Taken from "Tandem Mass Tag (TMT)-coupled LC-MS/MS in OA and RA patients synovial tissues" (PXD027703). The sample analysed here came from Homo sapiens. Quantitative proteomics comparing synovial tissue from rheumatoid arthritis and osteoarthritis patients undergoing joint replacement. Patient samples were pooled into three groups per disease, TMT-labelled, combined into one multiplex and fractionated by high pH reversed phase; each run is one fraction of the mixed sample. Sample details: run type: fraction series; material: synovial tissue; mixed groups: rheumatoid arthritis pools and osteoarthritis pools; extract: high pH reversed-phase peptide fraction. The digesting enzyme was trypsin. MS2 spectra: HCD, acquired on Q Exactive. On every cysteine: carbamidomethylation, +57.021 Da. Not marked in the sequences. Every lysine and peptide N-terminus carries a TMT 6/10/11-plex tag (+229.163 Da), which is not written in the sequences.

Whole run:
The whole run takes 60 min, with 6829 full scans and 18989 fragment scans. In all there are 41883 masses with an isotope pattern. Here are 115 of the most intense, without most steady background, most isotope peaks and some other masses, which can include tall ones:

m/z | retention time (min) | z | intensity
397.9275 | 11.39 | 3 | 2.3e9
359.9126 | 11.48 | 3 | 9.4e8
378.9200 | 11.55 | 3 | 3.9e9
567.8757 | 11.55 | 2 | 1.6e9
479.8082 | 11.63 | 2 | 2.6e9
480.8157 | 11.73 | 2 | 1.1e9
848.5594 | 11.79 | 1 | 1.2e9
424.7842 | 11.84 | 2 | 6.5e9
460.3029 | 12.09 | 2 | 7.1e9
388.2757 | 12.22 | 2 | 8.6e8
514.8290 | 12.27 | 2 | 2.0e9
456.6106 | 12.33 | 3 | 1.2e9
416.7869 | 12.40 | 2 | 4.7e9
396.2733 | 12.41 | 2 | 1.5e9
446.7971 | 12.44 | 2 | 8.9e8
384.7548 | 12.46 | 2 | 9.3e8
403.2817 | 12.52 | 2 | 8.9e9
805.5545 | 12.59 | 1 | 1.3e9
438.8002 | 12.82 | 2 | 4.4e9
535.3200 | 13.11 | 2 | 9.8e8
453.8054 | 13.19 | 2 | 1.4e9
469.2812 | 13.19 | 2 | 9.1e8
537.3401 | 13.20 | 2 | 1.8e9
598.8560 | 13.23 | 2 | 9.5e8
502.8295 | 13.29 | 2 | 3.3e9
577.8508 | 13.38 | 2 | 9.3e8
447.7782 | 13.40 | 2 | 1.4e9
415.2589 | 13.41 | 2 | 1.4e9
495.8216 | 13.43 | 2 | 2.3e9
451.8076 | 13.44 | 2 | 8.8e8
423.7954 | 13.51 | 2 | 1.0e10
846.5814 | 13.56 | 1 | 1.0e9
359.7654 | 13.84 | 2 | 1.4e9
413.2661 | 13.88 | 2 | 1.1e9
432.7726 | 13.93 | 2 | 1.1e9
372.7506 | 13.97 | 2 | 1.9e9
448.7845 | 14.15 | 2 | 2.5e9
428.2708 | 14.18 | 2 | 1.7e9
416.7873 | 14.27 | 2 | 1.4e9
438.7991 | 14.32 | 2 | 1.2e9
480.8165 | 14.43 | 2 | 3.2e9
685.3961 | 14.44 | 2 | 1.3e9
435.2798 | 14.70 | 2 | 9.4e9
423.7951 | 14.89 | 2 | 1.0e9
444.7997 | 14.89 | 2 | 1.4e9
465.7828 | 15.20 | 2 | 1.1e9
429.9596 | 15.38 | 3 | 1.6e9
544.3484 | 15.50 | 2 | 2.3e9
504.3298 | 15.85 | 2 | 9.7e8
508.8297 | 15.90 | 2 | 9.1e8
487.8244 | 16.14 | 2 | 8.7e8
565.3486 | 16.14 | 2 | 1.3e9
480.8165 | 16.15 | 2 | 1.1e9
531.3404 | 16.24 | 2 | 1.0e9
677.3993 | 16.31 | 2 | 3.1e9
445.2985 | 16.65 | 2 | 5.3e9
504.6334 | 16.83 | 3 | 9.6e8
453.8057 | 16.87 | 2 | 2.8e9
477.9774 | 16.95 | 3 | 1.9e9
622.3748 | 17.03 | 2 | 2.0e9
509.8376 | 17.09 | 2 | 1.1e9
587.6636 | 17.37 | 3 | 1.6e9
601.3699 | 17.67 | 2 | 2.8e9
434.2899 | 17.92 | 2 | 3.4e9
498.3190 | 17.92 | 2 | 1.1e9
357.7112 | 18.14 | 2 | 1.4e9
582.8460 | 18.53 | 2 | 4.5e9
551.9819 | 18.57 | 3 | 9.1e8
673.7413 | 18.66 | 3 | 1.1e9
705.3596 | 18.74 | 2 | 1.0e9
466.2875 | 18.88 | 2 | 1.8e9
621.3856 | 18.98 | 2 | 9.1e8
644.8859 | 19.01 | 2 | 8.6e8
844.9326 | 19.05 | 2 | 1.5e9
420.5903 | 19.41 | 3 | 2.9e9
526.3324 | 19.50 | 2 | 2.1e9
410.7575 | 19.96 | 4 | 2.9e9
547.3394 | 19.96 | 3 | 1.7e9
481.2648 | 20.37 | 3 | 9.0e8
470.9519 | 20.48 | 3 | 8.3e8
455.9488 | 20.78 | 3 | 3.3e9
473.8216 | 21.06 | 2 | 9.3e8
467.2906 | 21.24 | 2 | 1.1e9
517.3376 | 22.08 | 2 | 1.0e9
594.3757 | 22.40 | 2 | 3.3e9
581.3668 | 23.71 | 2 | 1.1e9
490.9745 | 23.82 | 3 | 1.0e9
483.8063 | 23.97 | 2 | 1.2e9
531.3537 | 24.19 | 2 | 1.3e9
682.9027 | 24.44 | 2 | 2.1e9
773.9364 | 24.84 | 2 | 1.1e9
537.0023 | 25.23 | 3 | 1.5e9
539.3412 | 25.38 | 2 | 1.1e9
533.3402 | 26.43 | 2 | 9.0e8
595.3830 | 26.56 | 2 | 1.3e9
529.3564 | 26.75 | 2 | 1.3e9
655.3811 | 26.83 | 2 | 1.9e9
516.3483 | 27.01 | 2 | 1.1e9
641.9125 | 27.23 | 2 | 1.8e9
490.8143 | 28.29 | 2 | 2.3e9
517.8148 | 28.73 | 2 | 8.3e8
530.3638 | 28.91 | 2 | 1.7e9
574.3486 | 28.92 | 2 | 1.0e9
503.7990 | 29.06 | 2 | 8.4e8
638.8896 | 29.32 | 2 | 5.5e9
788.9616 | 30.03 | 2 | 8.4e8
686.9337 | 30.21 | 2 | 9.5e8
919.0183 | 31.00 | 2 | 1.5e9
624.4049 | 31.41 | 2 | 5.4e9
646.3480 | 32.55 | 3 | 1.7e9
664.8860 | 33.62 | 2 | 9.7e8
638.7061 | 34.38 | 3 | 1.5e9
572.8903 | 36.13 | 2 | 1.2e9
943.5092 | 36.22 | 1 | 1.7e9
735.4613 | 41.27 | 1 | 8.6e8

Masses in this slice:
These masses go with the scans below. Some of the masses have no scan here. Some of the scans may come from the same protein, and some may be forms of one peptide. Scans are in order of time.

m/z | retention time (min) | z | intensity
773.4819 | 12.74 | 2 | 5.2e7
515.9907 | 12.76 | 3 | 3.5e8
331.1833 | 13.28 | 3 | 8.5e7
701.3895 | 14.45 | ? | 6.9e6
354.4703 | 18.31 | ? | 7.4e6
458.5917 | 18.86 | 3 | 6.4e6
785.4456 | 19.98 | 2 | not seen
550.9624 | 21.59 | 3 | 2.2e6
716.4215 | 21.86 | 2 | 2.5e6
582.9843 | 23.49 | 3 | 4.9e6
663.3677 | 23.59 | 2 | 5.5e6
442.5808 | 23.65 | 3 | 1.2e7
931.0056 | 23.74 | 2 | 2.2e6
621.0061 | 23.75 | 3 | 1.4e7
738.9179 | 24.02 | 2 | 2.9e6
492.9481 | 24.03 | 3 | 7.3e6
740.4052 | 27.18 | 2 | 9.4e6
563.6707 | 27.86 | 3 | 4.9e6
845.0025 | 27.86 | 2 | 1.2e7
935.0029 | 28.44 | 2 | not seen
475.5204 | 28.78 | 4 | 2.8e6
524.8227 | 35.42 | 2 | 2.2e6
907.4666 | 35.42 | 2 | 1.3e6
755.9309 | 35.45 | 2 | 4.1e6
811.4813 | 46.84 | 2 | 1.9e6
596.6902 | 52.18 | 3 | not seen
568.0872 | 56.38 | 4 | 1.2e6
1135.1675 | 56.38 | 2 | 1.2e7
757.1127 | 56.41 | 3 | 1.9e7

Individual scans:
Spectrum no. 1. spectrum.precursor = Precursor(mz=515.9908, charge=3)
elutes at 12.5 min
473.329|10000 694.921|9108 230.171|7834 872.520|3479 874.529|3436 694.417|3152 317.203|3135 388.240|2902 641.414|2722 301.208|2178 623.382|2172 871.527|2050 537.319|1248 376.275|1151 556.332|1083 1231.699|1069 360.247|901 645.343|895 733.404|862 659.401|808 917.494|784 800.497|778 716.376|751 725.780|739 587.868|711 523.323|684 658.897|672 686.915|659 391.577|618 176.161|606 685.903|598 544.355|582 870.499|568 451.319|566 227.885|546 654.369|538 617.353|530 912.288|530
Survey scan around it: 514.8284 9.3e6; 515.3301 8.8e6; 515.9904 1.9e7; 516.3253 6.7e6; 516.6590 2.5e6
ID: AASGEAKPK
Est. probability: 99%
Lower-ranked matches: none found
Ion assignments:
376.28,y1
473.33,y2
451.32,y4²⁺
544.36,y6²⁺
587.87,y7²⁺
623.38,y8²⁺
301.21,b1
645.34,b5
716.38,b6
537.32,b7²⁺
230.17,intact tag

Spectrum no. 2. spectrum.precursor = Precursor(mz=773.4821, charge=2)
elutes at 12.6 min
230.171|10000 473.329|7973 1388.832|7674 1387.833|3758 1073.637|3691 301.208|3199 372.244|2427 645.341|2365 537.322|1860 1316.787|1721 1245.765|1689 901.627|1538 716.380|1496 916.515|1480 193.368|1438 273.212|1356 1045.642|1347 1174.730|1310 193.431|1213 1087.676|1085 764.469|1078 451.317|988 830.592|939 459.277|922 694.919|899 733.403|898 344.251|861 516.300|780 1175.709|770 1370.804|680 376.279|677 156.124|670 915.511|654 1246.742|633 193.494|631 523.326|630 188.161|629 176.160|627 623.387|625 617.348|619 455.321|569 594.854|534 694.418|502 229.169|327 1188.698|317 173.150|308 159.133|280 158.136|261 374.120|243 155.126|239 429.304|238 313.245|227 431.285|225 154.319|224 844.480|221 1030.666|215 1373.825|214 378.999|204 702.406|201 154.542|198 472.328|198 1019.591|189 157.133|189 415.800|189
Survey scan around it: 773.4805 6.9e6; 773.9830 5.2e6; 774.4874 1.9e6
The same neutral mass as scan 1, in a different charge state and at about the same time. Shared peaks include scan 1's b1, b5, b6, b7²⁺, y1, y2, y4²⁺ and y8²⁺.
ID: AASGEAKPK
Est. probability: 99%
Lower-ranked matches: none found
Ion assignments:
376.28,y1
473.33,y2
830.59,y3
901.63,y4
451.32,y4²⁺
1030.67,y5
1174.73,y7
1245.77,y8
623.39,y8²⁺
301.21,b1
372.24,b2
459.28,b3
516.30,b4
645.34,b5
716.38,b6
1073.64,b7
537.32,b7²⁺
455.32,y2-H2O
273.21,a1
344.25,a2
431.29,a3
617.35,a5
1045.64,a7
764.47,prec-H2O²⁺
429.30,int(AK)
230.17,intact tag

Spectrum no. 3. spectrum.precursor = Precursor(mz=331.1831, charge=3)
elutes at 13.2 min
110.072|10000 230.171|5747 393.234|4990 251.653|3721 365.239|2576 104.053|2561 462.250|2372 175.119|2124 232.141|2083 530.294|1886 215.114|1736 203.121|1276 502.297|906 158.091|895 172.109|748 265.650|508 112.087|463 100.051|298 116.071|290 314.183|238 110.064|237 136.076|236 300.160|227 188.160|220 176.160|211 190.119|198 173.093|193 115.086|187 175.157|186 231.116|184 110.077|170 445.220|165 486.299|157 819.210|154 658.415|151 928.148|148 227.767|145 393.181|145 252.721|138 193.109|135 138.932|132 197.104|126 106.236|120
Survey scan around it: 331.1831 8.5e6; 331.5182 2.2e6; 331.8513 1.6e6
ID: none found

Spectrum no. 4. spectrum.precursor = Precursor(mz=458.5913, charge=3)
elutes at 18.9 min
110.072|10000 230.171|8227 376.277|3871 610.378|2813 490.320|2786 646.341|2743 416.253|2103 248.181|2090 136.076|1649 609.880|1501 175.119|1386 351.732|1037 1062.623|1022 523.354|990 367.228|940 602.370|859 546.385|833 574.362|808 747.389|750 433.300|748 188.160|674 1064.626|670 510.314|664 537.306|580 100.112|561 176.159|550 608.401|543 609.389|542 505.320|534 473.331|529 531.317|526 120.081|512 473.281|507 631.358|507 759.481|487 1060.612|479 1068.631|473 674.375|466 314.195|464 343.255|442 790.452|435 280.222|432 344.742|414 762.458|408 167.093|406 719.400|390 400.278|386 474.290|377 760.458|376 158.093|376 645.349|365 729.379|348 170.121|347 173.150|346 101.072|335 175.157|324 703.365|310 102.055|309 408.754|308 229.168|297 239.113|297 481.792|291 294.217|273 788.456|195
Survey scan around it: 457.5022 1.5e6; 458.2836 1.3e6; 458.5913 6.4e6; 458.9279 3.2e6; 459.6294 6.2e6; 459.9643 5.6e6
ID: not identified

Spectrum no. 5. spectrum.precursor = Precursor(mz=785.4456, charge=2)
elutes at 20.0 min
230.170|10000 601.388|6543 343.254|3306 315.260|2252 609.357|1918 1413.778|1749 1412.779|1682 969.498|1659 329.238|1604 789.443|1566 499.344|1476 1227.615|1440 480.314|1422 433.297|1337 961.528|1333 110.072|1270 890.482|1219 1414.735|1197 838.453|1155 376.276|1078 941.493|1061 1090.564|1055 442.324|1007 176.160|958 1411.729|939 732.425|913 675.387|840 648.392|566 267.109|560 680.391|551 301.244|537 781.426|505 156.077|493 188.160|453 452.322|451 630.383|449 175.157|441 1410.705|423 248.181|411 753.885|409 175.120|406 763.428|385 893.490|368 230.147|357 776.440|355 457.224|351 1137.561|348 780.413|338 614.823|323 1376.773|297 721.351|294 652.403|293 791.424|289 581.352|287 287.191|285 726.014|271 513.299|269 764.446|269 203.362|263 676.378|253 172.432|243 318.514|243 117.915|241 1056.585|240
ID: IHEATGMPAGK
Est. probability: 99%
Lower-ranked matches: none found
Ion assignments:
376.28,y1
433.30,y2
601.39,y4
732.43,y5
789.44,y6
890.48,y7
961.53,y8
1090.56,y9
1227.62,y10
343.25,b1
480.31,b2
609.36,b3
680.39,b4
781.43,b5
838.45,b6
969.50,b7
763.43,b5-H2O
315.26,a1
452.32,a2
581.35,a3
776.44,prec-H2O²⁺
267.11,int(HE)
110.07,immonium H
230.17,intact tag

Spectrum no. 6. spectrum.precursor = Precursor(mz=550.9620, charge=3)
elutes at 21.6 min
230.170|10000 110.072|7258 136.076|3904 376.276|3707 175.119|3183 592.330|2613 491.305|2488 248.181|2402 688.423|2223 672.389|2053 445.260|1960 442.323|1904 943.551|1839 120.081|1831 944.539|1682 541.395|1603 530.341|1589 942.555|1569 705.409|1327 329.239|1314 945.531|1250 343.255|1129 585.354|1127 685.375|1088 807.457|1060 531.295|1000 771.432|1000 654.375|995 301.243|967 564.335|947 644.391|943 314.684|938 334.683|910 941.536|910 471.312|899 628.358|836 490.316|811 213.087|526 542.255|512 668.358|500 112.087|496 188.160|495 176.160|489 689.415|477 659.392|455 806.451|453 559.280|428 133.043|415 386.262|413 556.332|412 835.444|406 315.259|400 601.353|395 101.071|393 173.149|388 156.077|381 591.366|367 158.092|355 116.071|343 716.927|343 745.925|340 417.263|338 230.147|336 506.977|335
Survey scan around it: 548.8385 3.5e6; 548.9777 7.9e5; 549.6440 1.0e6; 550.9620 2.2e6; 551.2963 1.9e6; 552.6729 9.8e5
ID: SQFLTCGHDK
Est. probability: 99%
Lower-ranked matches: none found
Ion assignments:
376.28,y1
491.31,y2
628.36,y3
314.68,y3²⁺
685.38,y4
445.26,b2
592.33,b3
705.41,b4
806.45,b5
668.36,y4-NH3
334.68,y4-NH3²⁺
417.26,a2
564.34,a3
101.07,immonium Q
110.07,immonium H
120.08,immonium F
133.04,immonium C(cam)
230.17,intact tag

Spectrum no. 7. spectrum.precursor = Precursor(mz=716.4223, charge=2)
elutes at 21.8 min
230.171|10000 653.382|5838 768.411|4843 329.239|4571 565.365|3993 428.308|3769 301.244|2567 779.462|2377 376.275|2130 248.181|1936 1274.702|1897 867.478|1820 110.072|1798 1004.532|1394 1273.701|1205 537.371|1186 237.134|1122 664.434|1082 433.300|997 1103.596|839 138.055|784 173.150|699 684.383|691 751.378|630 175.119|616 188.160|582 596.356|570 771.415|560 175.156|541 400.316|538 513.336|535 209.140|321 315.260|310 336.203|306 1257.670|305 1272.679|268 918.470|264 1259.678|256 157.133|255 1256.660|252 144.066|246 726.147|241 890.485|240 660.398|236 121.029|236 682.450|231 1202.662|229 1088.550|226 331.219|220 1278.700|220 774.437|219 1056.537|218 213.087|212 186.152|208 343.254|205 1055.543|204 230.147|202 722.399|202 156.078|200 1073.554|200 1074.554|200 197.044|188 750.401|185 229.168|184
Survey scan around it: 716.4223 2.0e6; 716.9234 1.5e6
ID: VVHVN[+0.9840]GYGK
Est. probability: 99%
Lower-ranked matches: none found
Ion assignments:
376.28,y1
433.30,y2
596.36,y3
653.38,y4
768.41,y5
867.48,y6
1004.53,y7
1103.60,y8
329.24,b1
428.31,b2
565.37,b3
664.43,b4
779.46,b5
751.38,y5-NH3
301.24,a1
400.32,a2
537.37,a3
209.14,int(VH-CO)
237.13,int(VH)
336.20,int(VHV)
110.07,immonium H
230.17,intact tag

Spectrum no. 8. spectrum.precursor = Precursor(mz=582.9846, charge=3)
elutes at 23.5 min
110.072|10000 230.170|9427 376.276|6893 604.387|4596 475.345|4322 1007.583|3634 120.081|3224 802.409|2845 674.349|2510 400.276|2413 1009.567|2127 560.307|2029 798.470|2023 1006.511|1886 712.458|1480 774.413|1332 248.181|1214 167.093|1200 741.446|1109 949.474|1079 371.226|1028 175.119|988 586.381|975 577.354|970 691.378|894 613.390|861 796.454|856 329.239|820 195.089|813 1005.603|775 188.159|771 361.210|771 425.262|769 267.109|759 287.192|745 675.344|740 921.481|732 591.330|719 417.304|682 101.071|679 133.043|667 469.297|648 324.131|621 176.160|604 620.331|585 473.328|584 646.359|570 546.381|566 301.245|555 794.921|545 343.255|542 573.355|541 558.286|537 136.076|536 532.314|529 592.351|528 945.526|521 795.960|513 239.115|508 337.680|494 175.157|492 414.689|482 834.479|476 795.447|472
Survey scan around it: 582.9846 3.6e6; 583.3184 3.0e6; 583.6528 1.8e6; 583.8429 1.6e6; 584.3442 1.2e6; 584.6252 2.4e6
ID: GLCNQFGHEVK
Est. probability: 99%
Lower-ranked matches: none found
Ion assignments:
376.28,y1
475.35,y2
604.39,y3
741.45,y4
371.23,y4²⁺
798.47,y5
287.19,b1
400.28,b2
560.31,b3
674.35,b4
802.41,b5
949.47,b6
586.38,y3-H2O
532.31,a3
646.36,a4
774.41,a5
921.48,a6
167.09,int(GH-CO)
195.09,int(GH)
239.12,int(HE-CO)
267.11,int(HE)
324.13,int(GHE)
101.07,immonium Q
110.07,immonium H
120.08,immonium F
133.04,immonium C(cam)
230.17,intact tag

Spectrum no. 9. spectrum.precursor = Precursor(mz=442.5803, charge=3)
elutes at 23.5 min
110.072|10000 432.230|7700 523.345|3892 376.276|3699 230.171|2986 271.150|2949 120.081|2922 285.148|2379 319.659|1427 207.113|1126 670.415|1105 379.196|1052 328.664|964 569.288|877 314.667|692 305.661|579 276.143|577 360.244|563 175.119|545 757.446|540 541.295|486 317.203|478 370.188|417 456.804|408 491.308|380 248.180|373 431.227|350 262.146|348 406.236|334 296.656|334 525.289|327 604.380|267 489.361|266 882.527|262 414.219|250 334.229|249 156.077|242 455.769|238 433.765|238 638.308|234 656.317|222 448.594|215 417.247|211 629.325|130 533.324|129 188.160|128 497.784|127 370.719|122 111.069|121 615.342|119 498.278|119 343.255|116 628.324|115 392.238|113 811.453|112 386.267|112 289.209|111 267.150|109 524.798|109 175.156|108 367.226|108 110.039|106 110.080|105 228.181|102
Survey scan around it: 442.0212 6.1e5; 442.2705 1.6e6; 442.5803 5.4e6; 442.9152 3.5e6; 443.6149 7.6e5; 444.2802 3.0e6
ID: SDHSFFK
Est. probability: 99%
Lower-ranked matches: none found
Ion assignments:
376.28,y1
523.35,y2
670.42,y3
757.45,y4
317.20,b1
432.23,b2
569.29,b3
285.15,b3²⁺
656.32,b4
328.66,b4²⁺
414.22,b2-H2O
276.14,b3-H2O²⁺
638.31,b4-H2O
319.66,b4-H2O²⁺
289.21,a1
541.30,a3
628.32,a4
110.07,immonium H
120.08,immonium F
230.17,intact tag

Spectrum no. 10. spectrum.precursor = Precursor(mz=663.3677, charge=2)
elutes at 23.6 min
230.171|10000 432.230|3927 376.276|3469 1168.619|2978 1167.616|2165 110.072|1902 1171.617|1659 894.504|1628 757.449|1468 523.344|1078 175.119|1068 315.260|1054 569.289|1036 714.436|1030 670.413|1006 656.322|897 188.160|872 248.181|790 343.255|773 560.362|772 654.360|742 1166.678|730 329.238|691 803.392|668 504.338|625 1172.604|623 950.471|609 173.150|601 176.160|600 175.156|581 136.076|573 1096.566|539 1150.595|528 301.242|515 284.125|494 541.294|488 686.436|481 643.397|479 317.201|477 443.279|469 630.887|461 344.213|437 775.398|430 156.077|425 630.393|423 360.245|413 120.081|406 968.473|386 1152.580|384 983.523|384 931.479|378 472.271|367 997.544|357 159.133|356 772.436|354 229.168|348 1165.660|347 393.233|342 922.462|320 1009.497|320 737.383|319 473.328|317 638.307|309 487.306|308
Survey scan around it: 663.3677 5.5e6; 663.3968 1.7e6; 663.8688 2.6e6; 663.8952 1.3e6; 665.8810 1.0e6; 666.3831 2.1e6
The same neutral mass as scan 9, at another charge and at about the same time. The peaks in common include scan 9's b1, b2, b3, b4, y1, y2, y3 and y4.
ID: SDHSFFK
Est. probability: 99%
Lower-ranked matches: none found
Ion assignments:
376.28,y1
523.34,y2
670.41,y3
757.45,y4
894.50,y5
317.20,b1
432.23,b2
569.29,b3
656.32,b4
803.39,b5
638.31,b4-H2O
541.29,a3
775.40,a5
654.36,prec-H2O²⁺
110.07,immonium H
120.08,immonium F
230.17,intact tag

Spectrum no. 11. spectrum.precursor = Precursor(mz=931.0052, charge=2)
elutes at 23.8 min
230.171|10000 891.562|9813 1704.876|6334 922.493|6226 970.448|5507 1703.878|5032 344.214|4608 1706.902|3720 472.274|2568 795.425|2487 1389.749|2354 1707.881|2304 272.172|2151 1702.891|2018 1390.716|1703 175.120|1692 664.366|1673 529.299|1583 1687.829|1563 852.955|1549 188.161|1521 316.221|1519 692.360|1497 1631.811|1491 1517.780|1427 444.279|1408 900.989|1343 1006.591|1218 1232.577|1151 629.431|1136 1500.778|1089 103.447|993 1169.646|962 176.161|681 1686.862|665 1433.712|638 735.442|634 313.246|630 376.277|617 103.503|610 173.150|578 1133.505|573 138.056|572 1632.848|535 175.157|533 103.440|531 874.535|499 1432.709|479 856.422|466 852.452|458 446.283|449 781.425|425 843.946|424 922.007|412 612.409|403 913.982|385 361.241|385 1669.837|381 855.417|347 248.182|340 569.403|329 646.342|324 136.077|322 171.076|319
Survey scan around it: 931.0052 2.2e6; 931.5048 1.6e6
ID: NQGYYDYVKPR
Est. probability: 99%
Lower-ranked matches: none found
Ion assignments:
175.12,y1
272.17,y2
629.43,y3
891.56,y5
446.28,y5²⁺
1006.59,y6
1169.65,y7
1389.75,y9
1517.78,y10
344.21,b1
472.27,b2
529.30,b3
692.36,b4
855.42,b5
970.45,b6
1133.51,b7
1232.58,b8
795.43,b9²⁺
1686.86,b10
843.95,b10²⁺
612.41,y3-NH3
874.54,y5-NH3
1500.78,y10-NH3
1669.84,b10-NH3
316.22,a1
444.28,a2
664.37,a4
922.01,prec-H2O²⁺
922.49,prec-NH3²⁺
136.08,immonium Y
230.17,intact tag

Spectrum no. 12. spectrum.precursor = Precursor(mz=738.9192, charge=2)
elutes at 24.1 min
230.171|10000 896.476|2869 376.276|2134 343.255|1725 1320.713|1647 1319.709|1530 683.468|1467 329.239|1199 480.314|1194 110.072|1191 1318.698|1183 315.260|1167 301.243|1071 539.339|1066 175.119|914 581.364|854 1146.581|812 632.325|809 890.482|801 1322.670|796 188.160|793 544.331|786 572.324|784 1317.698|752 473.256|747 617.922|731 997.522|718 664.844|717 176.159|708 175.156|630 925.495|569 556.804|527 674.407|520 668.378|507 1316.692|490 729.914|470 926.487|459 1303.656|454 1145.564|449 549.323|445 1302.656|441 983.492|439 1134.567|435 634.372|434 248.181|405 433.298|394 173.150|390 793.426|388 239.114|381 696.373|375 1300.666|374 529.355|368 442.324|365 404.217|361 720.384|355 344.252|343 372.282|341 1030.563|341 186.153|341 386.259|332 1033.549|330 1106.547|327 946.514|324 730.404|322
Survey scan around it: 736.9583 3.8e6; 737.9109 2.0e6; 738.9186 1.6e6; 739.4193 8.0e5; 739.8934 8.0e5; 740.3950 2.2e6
ID: IHTPMEYK
Est. probability: 99%
Lower-ranked matches: none found
Ion assignments:
376.28,y1
539.34,y2
668.38,y3
896.48,y5
997.52,y6
343.26,b1
480.31,b2
581.36,b3
315.26,a1
729.91,prec-H2O²⁺
730.40,prec-NH3²⁺
110.07,immonium H
230.17,intact tag

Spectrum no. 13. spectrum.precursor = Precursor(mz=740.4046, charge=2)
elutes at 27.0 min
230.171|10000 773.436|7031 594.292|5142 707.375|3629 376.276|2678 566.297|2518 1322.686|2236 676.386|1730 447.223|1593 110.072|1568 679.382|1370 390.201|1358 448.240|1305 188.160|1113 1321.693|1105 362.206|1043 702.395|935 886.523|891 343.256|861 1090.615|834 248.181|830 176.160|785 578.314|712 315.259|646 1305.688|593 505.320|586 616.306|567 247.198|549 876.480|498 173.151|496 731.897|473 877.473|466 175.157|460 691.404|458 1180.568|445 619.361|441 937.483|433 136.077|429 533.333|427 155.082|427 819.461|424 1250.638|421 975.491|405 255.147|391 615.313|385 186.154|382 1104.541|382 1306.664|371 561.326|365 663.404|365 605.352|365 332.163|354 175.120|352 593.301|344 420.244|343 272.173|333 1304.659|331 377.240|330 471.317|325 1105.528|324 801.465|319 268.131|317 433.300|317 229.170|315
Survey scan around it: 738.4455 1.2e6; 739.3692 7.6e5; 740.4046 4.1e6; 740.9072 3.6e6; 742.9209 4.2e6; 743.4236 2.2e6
ID: CGFLPGNEK
Est. probability: 99%
Lower-ranked matches: none found
Ion assignments:
376.28,y1
505.32,y2
619.36,y3
676.39,y4
773.44,y5
886.52,y6
1090.62,y8
390.20,b1
447.22,b2
594.29,b3
707.38,b4
975.49,b7
1104.54,b8
362.21,a1
566.30,a3
679.38,a4
731.90,prec-NH3²⁺
155.08,int(PG)
230.17,intact tag

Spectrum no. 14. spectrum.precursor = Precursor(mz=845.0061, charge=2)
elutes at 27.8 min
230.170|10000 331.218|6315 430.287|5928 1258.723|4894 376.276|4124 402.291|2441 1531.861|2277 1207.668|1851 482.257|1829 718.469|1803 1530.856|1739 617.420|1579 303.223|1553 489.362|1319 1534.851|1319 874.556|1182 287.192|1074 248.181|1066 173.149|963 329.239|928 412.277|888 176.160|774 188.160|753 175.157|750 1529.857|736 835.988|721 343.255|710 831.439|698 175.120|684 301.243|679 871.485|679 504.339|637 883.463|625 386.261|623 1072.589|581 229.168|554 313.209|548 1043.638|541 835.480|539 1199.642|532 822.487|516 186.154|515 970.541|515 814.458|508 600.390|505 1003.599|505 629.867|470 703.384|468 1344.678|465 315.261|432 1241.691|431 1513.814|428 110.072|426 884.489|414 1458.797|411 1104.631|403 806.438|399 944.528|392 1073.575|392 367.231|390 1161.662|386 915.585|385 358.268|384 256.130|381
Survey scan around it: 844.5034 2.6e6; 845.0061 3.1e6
ID: VTSEGAGLQLQK
Est. probability: 99%
Lower-ranked matches: none found
Ion assignments:
376.28,y1
504.34,y2
617.42,y3
915.59,y6
1043.64,y8
329.24,b1
430.29,b2
703.38,b5
831.44,b7
944.53,b8
1072.59,b9
358.27,y1-H2O
600.39,y3-NH3
412.28,b2-H2O
301.24,a1
402.29,a2
835.99,prec-H2O²⁺
230.17,intact tag

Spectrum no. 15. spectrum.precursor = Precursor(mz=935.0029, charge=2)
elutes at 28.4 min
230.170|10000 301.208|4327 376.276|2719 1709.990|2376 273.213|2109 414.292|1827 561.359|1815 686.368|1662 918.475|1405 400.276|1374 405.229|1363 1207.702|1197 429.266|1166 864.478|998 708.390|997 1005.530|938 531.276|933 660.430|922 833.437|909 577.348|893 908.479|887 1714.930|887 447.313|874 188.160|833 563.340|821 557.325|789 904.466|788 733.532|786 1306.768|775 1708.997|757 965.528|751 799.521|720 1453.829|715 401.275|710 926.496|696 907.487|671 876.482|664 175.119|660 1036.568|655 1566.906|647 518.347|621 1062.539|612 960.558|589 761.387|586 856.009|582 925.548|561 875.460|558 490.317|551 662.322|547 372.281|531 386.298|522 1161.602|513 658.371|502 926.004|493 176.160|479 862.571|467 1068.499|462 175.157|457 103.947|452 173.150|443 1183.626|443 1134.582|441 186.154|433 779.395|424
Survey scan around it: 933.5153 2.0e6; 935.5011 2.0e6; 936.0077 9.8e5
ID: AQQEFATGVMSNK
Est. probability: 99%
Lower-ranked matches: none found
Ion assignments:
376.28,y1
490.32,y2
577.35,y3
708.39,y4
864.48,y6
965.53,y7
1036.57,y8
1183.63,y9
301.21,b1
429.27,b2
557.33,b3
686.37,b4
833.44,b5
904.47,b6
1005.53,b7
1062.54,b8
1161.60,b9
273.21,a1
401.28,a2
658.37,a4
876.48,a6
926.00,prec-H2O²⁺
926.50,prec-NH3²⁺
230.17,intact tag

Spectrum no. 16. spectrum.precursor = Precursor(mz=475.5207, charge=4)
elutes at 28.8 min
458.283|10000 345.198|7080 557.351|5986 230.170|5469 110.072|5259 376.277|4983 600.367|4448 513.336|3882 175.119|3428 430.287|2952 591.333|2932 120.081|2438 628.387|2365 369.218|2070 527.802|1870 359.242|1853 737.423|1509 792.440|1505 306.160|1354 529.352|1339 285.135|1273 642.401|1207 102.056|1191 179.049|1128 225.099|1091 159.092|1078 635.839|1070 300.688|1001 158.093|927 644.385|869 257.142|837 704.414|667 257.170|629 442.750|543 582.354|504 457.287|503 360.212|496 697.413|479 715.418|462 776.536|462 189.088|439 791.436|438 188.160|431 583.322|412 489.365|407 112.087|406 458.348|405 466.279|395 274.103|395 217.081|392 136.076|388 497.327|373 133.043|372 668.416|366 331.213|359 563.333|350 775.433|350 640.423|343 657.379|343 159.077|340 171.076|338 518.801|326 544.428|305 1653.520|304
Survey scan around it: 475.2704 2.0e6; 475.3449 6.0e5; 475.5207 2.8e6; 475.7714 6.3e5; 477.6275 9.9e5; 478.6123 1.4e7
ID: DLVASEGLFHSHK via the M+1 peak
Est. probability: 99%
Lower-ranked matches: none found
Ion assignments:
376.28,y1
513.34,y2
257.17,y2²⁺
600.37,y3
300.69,y3²⁺
737.42,y4
369.22,y4²⁺
442.75,y5²⁺
527.80,y7²⁺
635.84,y9²⁺
345.20,b1
458.28,b2
557.35,b3
628.39,b4
715.42,b5
359.24,y1-NH3
582.35,y3-H2O
360.21,y4-H2O²⁺
518.80,y7-H2O²⁺
583.32,y8-H2O²⁺
697.41,b5-H2O
430.29,a2
529.35,a3
159.08,int(AS)
189.09,int(SE-CO)
217.08,int(SE)
225.10,int(HS)
257.14,int(FH-CO)
274.10,int(SEG)
285.14,int(FH)
102.06,immonium E
110.07,immonium H
120.08,immonium F
230.17,intact tag

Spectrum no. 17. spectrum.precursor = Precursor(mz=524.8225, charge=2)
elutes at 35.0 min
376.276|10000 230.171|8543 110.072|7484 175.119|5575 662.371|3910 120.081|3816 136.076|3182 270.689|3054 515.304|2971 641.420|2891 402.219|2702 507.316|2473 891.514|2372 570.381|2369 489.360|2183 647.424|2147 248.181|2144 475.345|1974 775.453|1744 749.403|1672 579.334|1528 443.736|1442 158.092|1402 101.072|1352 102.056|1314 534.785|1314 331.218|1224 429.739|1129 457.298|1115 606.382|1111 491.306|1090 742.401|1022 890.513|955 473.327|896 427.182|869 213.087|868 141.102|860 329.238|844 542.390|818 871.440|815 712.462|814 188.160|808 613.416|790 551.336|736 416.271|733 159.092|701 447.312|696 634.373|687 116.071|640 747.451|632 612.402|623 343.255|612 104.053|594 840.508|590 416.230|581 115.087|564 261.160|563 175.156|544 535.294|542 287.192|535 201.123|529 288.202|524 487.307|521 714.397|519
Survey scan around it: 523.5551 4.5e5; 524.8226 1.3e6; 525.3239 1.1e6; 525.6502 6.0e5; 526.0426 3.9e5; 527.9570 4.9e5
ID: GDIFLVR
Est. probability: 75%
Lower-ranked matches: none found
Ion assignments:
175.12,y1
647.42,y5
287.19,b1
402.22,b2
515.30,b3
662.37,b4
775.45,b5
158.09,y1-NH3
487.31,a3
634.37,a4
120.08,immonium F
230.17,intact tag

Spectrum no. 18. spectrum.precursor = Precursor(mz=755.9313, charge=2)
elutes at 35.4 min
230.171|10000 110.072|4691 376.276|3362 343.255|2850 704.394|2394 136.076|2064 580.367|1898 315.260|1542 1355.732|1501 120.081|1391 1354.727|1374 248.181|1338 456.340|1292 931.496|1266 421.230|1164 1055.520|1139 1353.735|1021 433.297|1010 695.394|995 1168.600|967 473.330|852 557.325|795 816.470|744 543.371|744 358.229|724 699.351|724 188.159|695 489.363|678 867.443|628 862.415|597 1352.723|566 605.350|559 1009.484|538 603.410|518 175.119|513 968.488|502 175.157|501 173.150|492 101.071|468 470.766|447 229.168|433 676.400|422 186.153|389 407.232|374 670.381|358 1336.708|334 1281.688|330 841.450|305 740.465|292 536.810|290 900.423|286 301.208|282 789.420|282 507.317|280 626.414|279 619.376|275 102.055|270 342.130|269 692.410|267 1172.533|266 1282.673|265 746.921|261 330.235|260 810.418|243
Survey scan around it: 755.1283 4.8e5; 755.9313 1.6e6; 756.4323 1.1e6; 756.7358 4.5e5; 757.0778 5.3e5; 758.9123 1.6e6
ID: LLSTGDDFGK
Est. probability: 99%
Lower-ranked matches: none found
Ion assignments:
376.28,y1
433.30,y2
580.37,y3
695.39,y4
810.42,y5
867.44,y6
968.49,y7
1055.52,y8
1168.60,y9
343.26,b1
456.34,b2
543.37,b3
816.47,b6
931.50,b7
626.41,b4-H2O
315.26,a1
746.92,prec-H2O²⁺
120.08,immonium F
230.17,intact tag

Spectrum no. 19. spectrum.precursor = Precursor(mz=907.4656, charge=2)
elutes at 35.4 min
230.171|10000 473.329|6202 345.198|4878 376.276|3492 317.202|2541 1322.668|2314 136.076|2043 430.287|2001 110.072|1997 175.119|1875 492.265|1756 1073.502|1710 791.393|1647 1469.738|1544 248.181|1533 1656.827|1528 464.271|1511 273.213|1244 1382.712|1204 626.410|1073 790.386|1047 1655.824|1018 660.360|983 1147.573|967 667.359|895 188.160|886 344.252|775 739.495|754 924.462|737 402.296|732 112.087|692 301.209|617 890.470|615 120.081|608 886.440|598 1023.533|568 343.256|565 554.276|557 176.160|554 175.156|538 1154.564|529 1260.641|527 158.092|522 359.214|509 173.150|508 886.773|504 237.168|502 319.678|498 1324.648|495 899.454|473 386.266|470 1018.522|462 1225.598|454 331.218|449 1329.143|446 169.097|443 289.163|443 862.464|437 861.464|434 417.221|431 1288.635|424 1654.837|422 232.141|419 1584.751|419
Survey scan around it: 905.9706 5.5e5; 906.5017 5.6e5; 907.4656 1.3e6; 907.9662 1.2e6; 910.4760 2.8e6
ID: DFPAMVQELHQGGR
Est. probability: 99%
Lower-ranked matches: none found
Ion assignments:
175.12,y1
232.14,y2
289.16,y3
417.22,y4
554.28,y5
667.36,y6
924.46,y8
1023.53,y9
1154.56,y10
1225.60,y11
1322.67,y12
1469.74,y13
345.20,b1
492.27,b2
660.36,b4
791.39,b5
890.47,b6
1018.52,b7
1147.57,b8
1260.64,b9
158.09,y1-NH3
317.20,a1
464.27,a2
862.46,a6
110.07,immonium H
112.09,immonium R-NH3
120.08,immonium F
230.17,intact tag

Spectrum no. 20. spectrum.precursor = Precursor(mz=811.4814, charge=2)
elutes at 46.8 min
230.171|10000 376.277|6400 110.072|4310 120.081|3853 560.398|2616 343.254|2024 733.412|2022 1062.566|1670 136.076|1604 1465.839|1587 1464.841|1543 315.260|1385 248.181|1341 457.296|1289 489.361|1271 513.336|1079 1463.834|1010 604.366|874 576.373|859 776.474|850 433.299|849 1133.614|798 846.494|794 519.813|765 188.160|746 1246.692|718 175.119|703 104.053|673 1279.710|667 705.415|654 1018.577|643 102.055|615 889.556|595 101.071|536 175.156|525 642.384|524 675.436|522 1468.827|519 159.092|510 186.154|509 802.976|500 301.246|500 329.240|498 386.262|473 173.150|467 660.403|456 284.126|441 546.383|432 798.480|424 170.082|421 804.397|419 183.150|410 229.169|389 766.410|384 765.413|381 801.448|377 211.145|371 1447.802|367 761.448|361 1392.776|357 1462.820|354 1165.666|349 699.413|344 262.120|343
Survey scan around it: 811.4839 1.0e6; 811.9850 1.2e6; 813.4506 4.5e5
ID: LNFELTDALK
Est. probability: 99%
Lower-ranked matches: none found
Ion assignments:
376.28,y1
489.36,y2
560.40,y3
776.47,y5
889.56,y6
1165.67,y8
1279.71,y9
343.25,b1
457.30,b2
604.37,b3
733.41,b4
846.49,b5
1062.57,b7
1133.61,b8
1246.69,b9
315.26,a1
576.37,a3
705.42,a4
802.98,prec-NH3²⁺
262.12,int(NF)
102.06,immonium E
120.08,immonium F
230.17,intact tag

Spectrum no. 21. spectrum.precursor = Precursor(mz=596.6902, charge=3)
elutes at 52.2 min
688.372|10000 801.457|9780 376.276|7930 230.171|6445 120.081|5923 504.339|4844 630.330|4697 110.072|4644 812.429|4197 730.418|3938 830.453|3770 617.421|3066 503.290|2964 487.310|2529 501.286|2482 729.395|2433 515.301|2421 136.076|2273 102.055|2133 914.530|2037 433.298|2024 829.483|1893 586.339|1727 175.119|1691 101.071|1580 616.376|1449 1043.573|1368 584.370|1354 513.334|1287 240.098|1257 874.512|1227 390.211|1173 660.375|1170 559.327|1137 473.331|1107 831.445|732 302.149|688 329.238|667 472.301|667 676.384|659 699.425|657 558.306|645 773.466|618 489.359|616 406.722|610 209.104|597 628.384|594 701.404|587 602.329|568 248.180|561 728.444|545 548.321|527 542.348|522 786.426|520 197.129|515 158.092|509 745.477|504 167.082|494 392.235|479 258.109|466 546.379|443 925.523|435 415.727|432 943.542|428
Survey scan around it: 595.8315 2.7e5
ID: ELSELIEQLQK
Est. probability: 99%
Lower-ranked matches: none found
Ion assignments:
376.28,y1
504.34,y2
617.42,y3
745.48,y4
874.51,y5
472.30,b2
559.33,b3
688.37,b4
801.46,b5
914.53,b6
1043.57,b7
487.31,y2-NH3
728.44,y4-NH3
660.38,a4
773.47,a5
101.07,immonium Q
102.06,immonium E
230.17,intact tag

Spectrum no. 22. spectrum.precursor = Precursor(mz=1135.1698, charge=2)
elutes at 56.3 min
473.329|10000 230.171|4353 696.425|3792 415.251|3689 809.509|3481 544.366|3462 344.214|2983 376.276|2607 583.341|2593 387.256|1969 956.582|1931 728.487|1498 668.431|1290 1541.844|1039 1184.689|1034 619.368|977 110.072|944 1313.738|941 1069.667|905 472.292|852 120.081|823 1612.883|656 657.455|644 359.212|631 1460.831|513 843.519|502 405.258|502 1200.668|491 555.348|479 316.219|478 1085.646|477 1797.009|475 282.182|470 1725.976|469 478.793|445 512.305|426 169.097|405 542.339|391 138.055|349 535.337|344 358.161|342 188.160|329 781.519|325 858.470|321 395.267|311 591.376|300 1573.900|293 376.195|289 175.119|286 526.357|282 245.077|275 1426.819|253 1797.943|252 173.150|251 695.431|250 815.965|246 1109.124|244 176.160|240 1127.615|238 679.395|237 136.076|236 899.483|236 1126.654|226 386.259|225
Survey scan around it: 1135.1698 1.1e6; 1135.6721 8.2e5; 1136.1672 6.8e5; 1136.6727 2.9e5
ID: NAPAIIFIDELDAIAPK
Est. probability: 99%
Lower-ranked matches: none found
Ion assignments:
376.28,y1
473.33,y2
544.37,y3
657.46,y4
728.49,y5
843.52,y6
1085.65,y8
1200.67,y9
1460.83,y11
1573.90,y12
344.21,b1
415.25,b2
512.31,b3
583.34,b4
696.43,b5
809.51,b6
956.58,b7
1069.67,b8
1184.69,b9
1313.74,b10
1426.82,b11
1541.84,b12
1612.88,b13
1725.98,b14
1797.01,b15
526.36,y3-H2O
679.40,b5-NH3
316.22,a1
387.26,a2
555.35,a4
668.43,a5
781.52,a6
1126.65,prec-NH3²⁺
169.10,int(AP)
245.08,int(DE)
282.18,int(PAI)
358.16,int(IDE)
395.27,int(PAII)
542.34,int(PAIIF)
120.08,immonium F
230.17,intact tag

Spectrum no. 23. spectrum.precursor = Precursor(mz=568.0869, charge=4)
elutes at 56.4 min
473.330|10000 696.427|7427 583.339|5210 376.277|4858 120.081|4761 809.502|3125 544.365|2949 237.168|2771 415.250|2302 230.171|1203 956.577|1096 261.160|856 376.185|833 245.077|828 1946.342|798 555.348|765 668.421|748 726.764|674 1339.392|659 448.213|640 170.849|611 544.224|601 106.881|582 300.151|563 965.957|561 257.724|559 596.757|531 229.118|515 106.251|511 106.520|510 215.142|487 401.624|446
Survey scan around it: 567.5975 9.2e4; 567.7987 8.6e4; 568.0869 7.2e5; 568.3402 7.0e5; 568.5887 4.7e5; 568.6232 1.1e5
The same neutral mass as scan 22, in a different charge state and at about the same time. Recurring here: that scan's b2, b4, b5, b6, b7, y1, y2 and y3.
ID: NAPAIIFIDELDAIAPK
Est. probability: 99%
Lower-ranked matches: none found
Ion assignments:
376.28,y1
473.33,y2
237.17,y2²⁺
544.37,y3
415.25,b2
583.34,b4
696.43,b5
809.50,b6
956.58,b7
555.35,a4
229.12,int(ID)
245.08,int(DE)
261.16,int(IF)
376.19,int(FID)
120.08,immonium F
230.17,intact tag

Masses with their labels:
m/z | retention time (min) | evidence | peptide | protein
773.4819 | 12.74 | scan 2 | AASGEAKPK | H1-5 (or a close relative)
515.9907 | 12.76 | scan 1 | AASGEAKPK | H1-5 (or a close relative)
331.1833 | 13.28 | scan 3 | unlabelled | -
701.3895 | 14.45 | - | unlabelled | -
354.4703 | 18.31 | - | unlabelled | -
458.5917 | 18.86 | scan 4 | unlabelled | -
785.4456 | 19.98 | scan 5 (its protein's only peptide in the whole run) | IHEATGMPAGK | SF3A1 (rests on one peptide)
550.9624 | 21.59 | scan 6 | SQFLTCGHDK | EML1
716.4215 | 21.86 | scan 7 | VVHVN[+0.9840]GYGK | DLD
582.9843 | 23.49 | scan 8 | GLCNQFGHEVK | XRN2
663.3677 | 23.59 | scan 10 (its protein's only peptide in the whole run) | SDHSFFK | HLA-DQA2 (or a close relative) (rests on one peptide)
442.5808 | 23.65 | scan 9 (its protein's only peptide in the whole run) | SDHSFFK | HLA-DQA2 (or a close relative) (rests on one peptide)
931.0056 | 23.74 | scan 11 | NQGYYDYVKPR | OGDH
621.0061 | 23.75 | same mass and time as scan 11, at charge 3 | NQGYYDYVKPR | OGDH
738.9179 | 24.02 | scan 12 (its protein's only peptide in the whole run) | IHTPMEYK | IDH3B (rests on one peptide)
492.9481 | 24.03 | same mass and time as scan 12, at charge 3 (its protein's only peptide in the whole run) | IHTPMEYK | IDH3B (rests on one peptide)
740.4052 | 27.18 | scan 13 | CGFLPGNEK | PSME2
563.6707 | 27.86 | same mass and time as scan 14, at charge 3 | VTSEGAGLQLQK | GAA
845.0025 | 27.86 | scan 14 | VTSEGAGLQLQK | GAA
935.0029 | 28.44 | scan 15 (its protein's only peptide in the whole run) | AQQEFATGVMSNK | SCAMP1 (rests on one peptide)
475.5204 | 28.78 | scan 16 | DLVASEGLFHSHK via the M+1 peak | SPTA1
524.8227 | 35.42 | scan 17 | GDIFLVR (uncertain) | VCP, if the peptide is right
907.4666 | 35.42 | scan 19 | DFPAMVQELHQGGR | GAA
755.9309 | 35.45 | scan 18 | LLSTGDDFGK | EML1
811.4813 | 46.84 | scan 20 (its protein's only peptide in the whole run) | LNFELTDALK | CPT2 (rests on one peptide)
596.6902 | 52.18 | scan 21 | ELSELIEQLQK | PPL
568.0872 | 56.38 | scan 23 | NAPAIIFIDELDAIAPK | VCP
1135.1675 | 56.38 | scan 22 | NAPAIIFIDELDAIAPK | VCP
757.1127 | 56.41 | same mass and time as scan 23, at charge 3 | NAPAIIFIDELDAIAPK | VCP

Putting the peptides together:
- Scans 6 and 18: 2 peptides of Echinoderm microtubule-associated protein-like 1 (EML1, O00423). These scans cover residues 556-565 and 753-762 of its 815 residues.
- Scans 14 and 19: 2 peptides of Lysosomal alpha-glucosidase (GAA, P10253). These scans cover residues 423-436 and 892-903 of its 952 residues.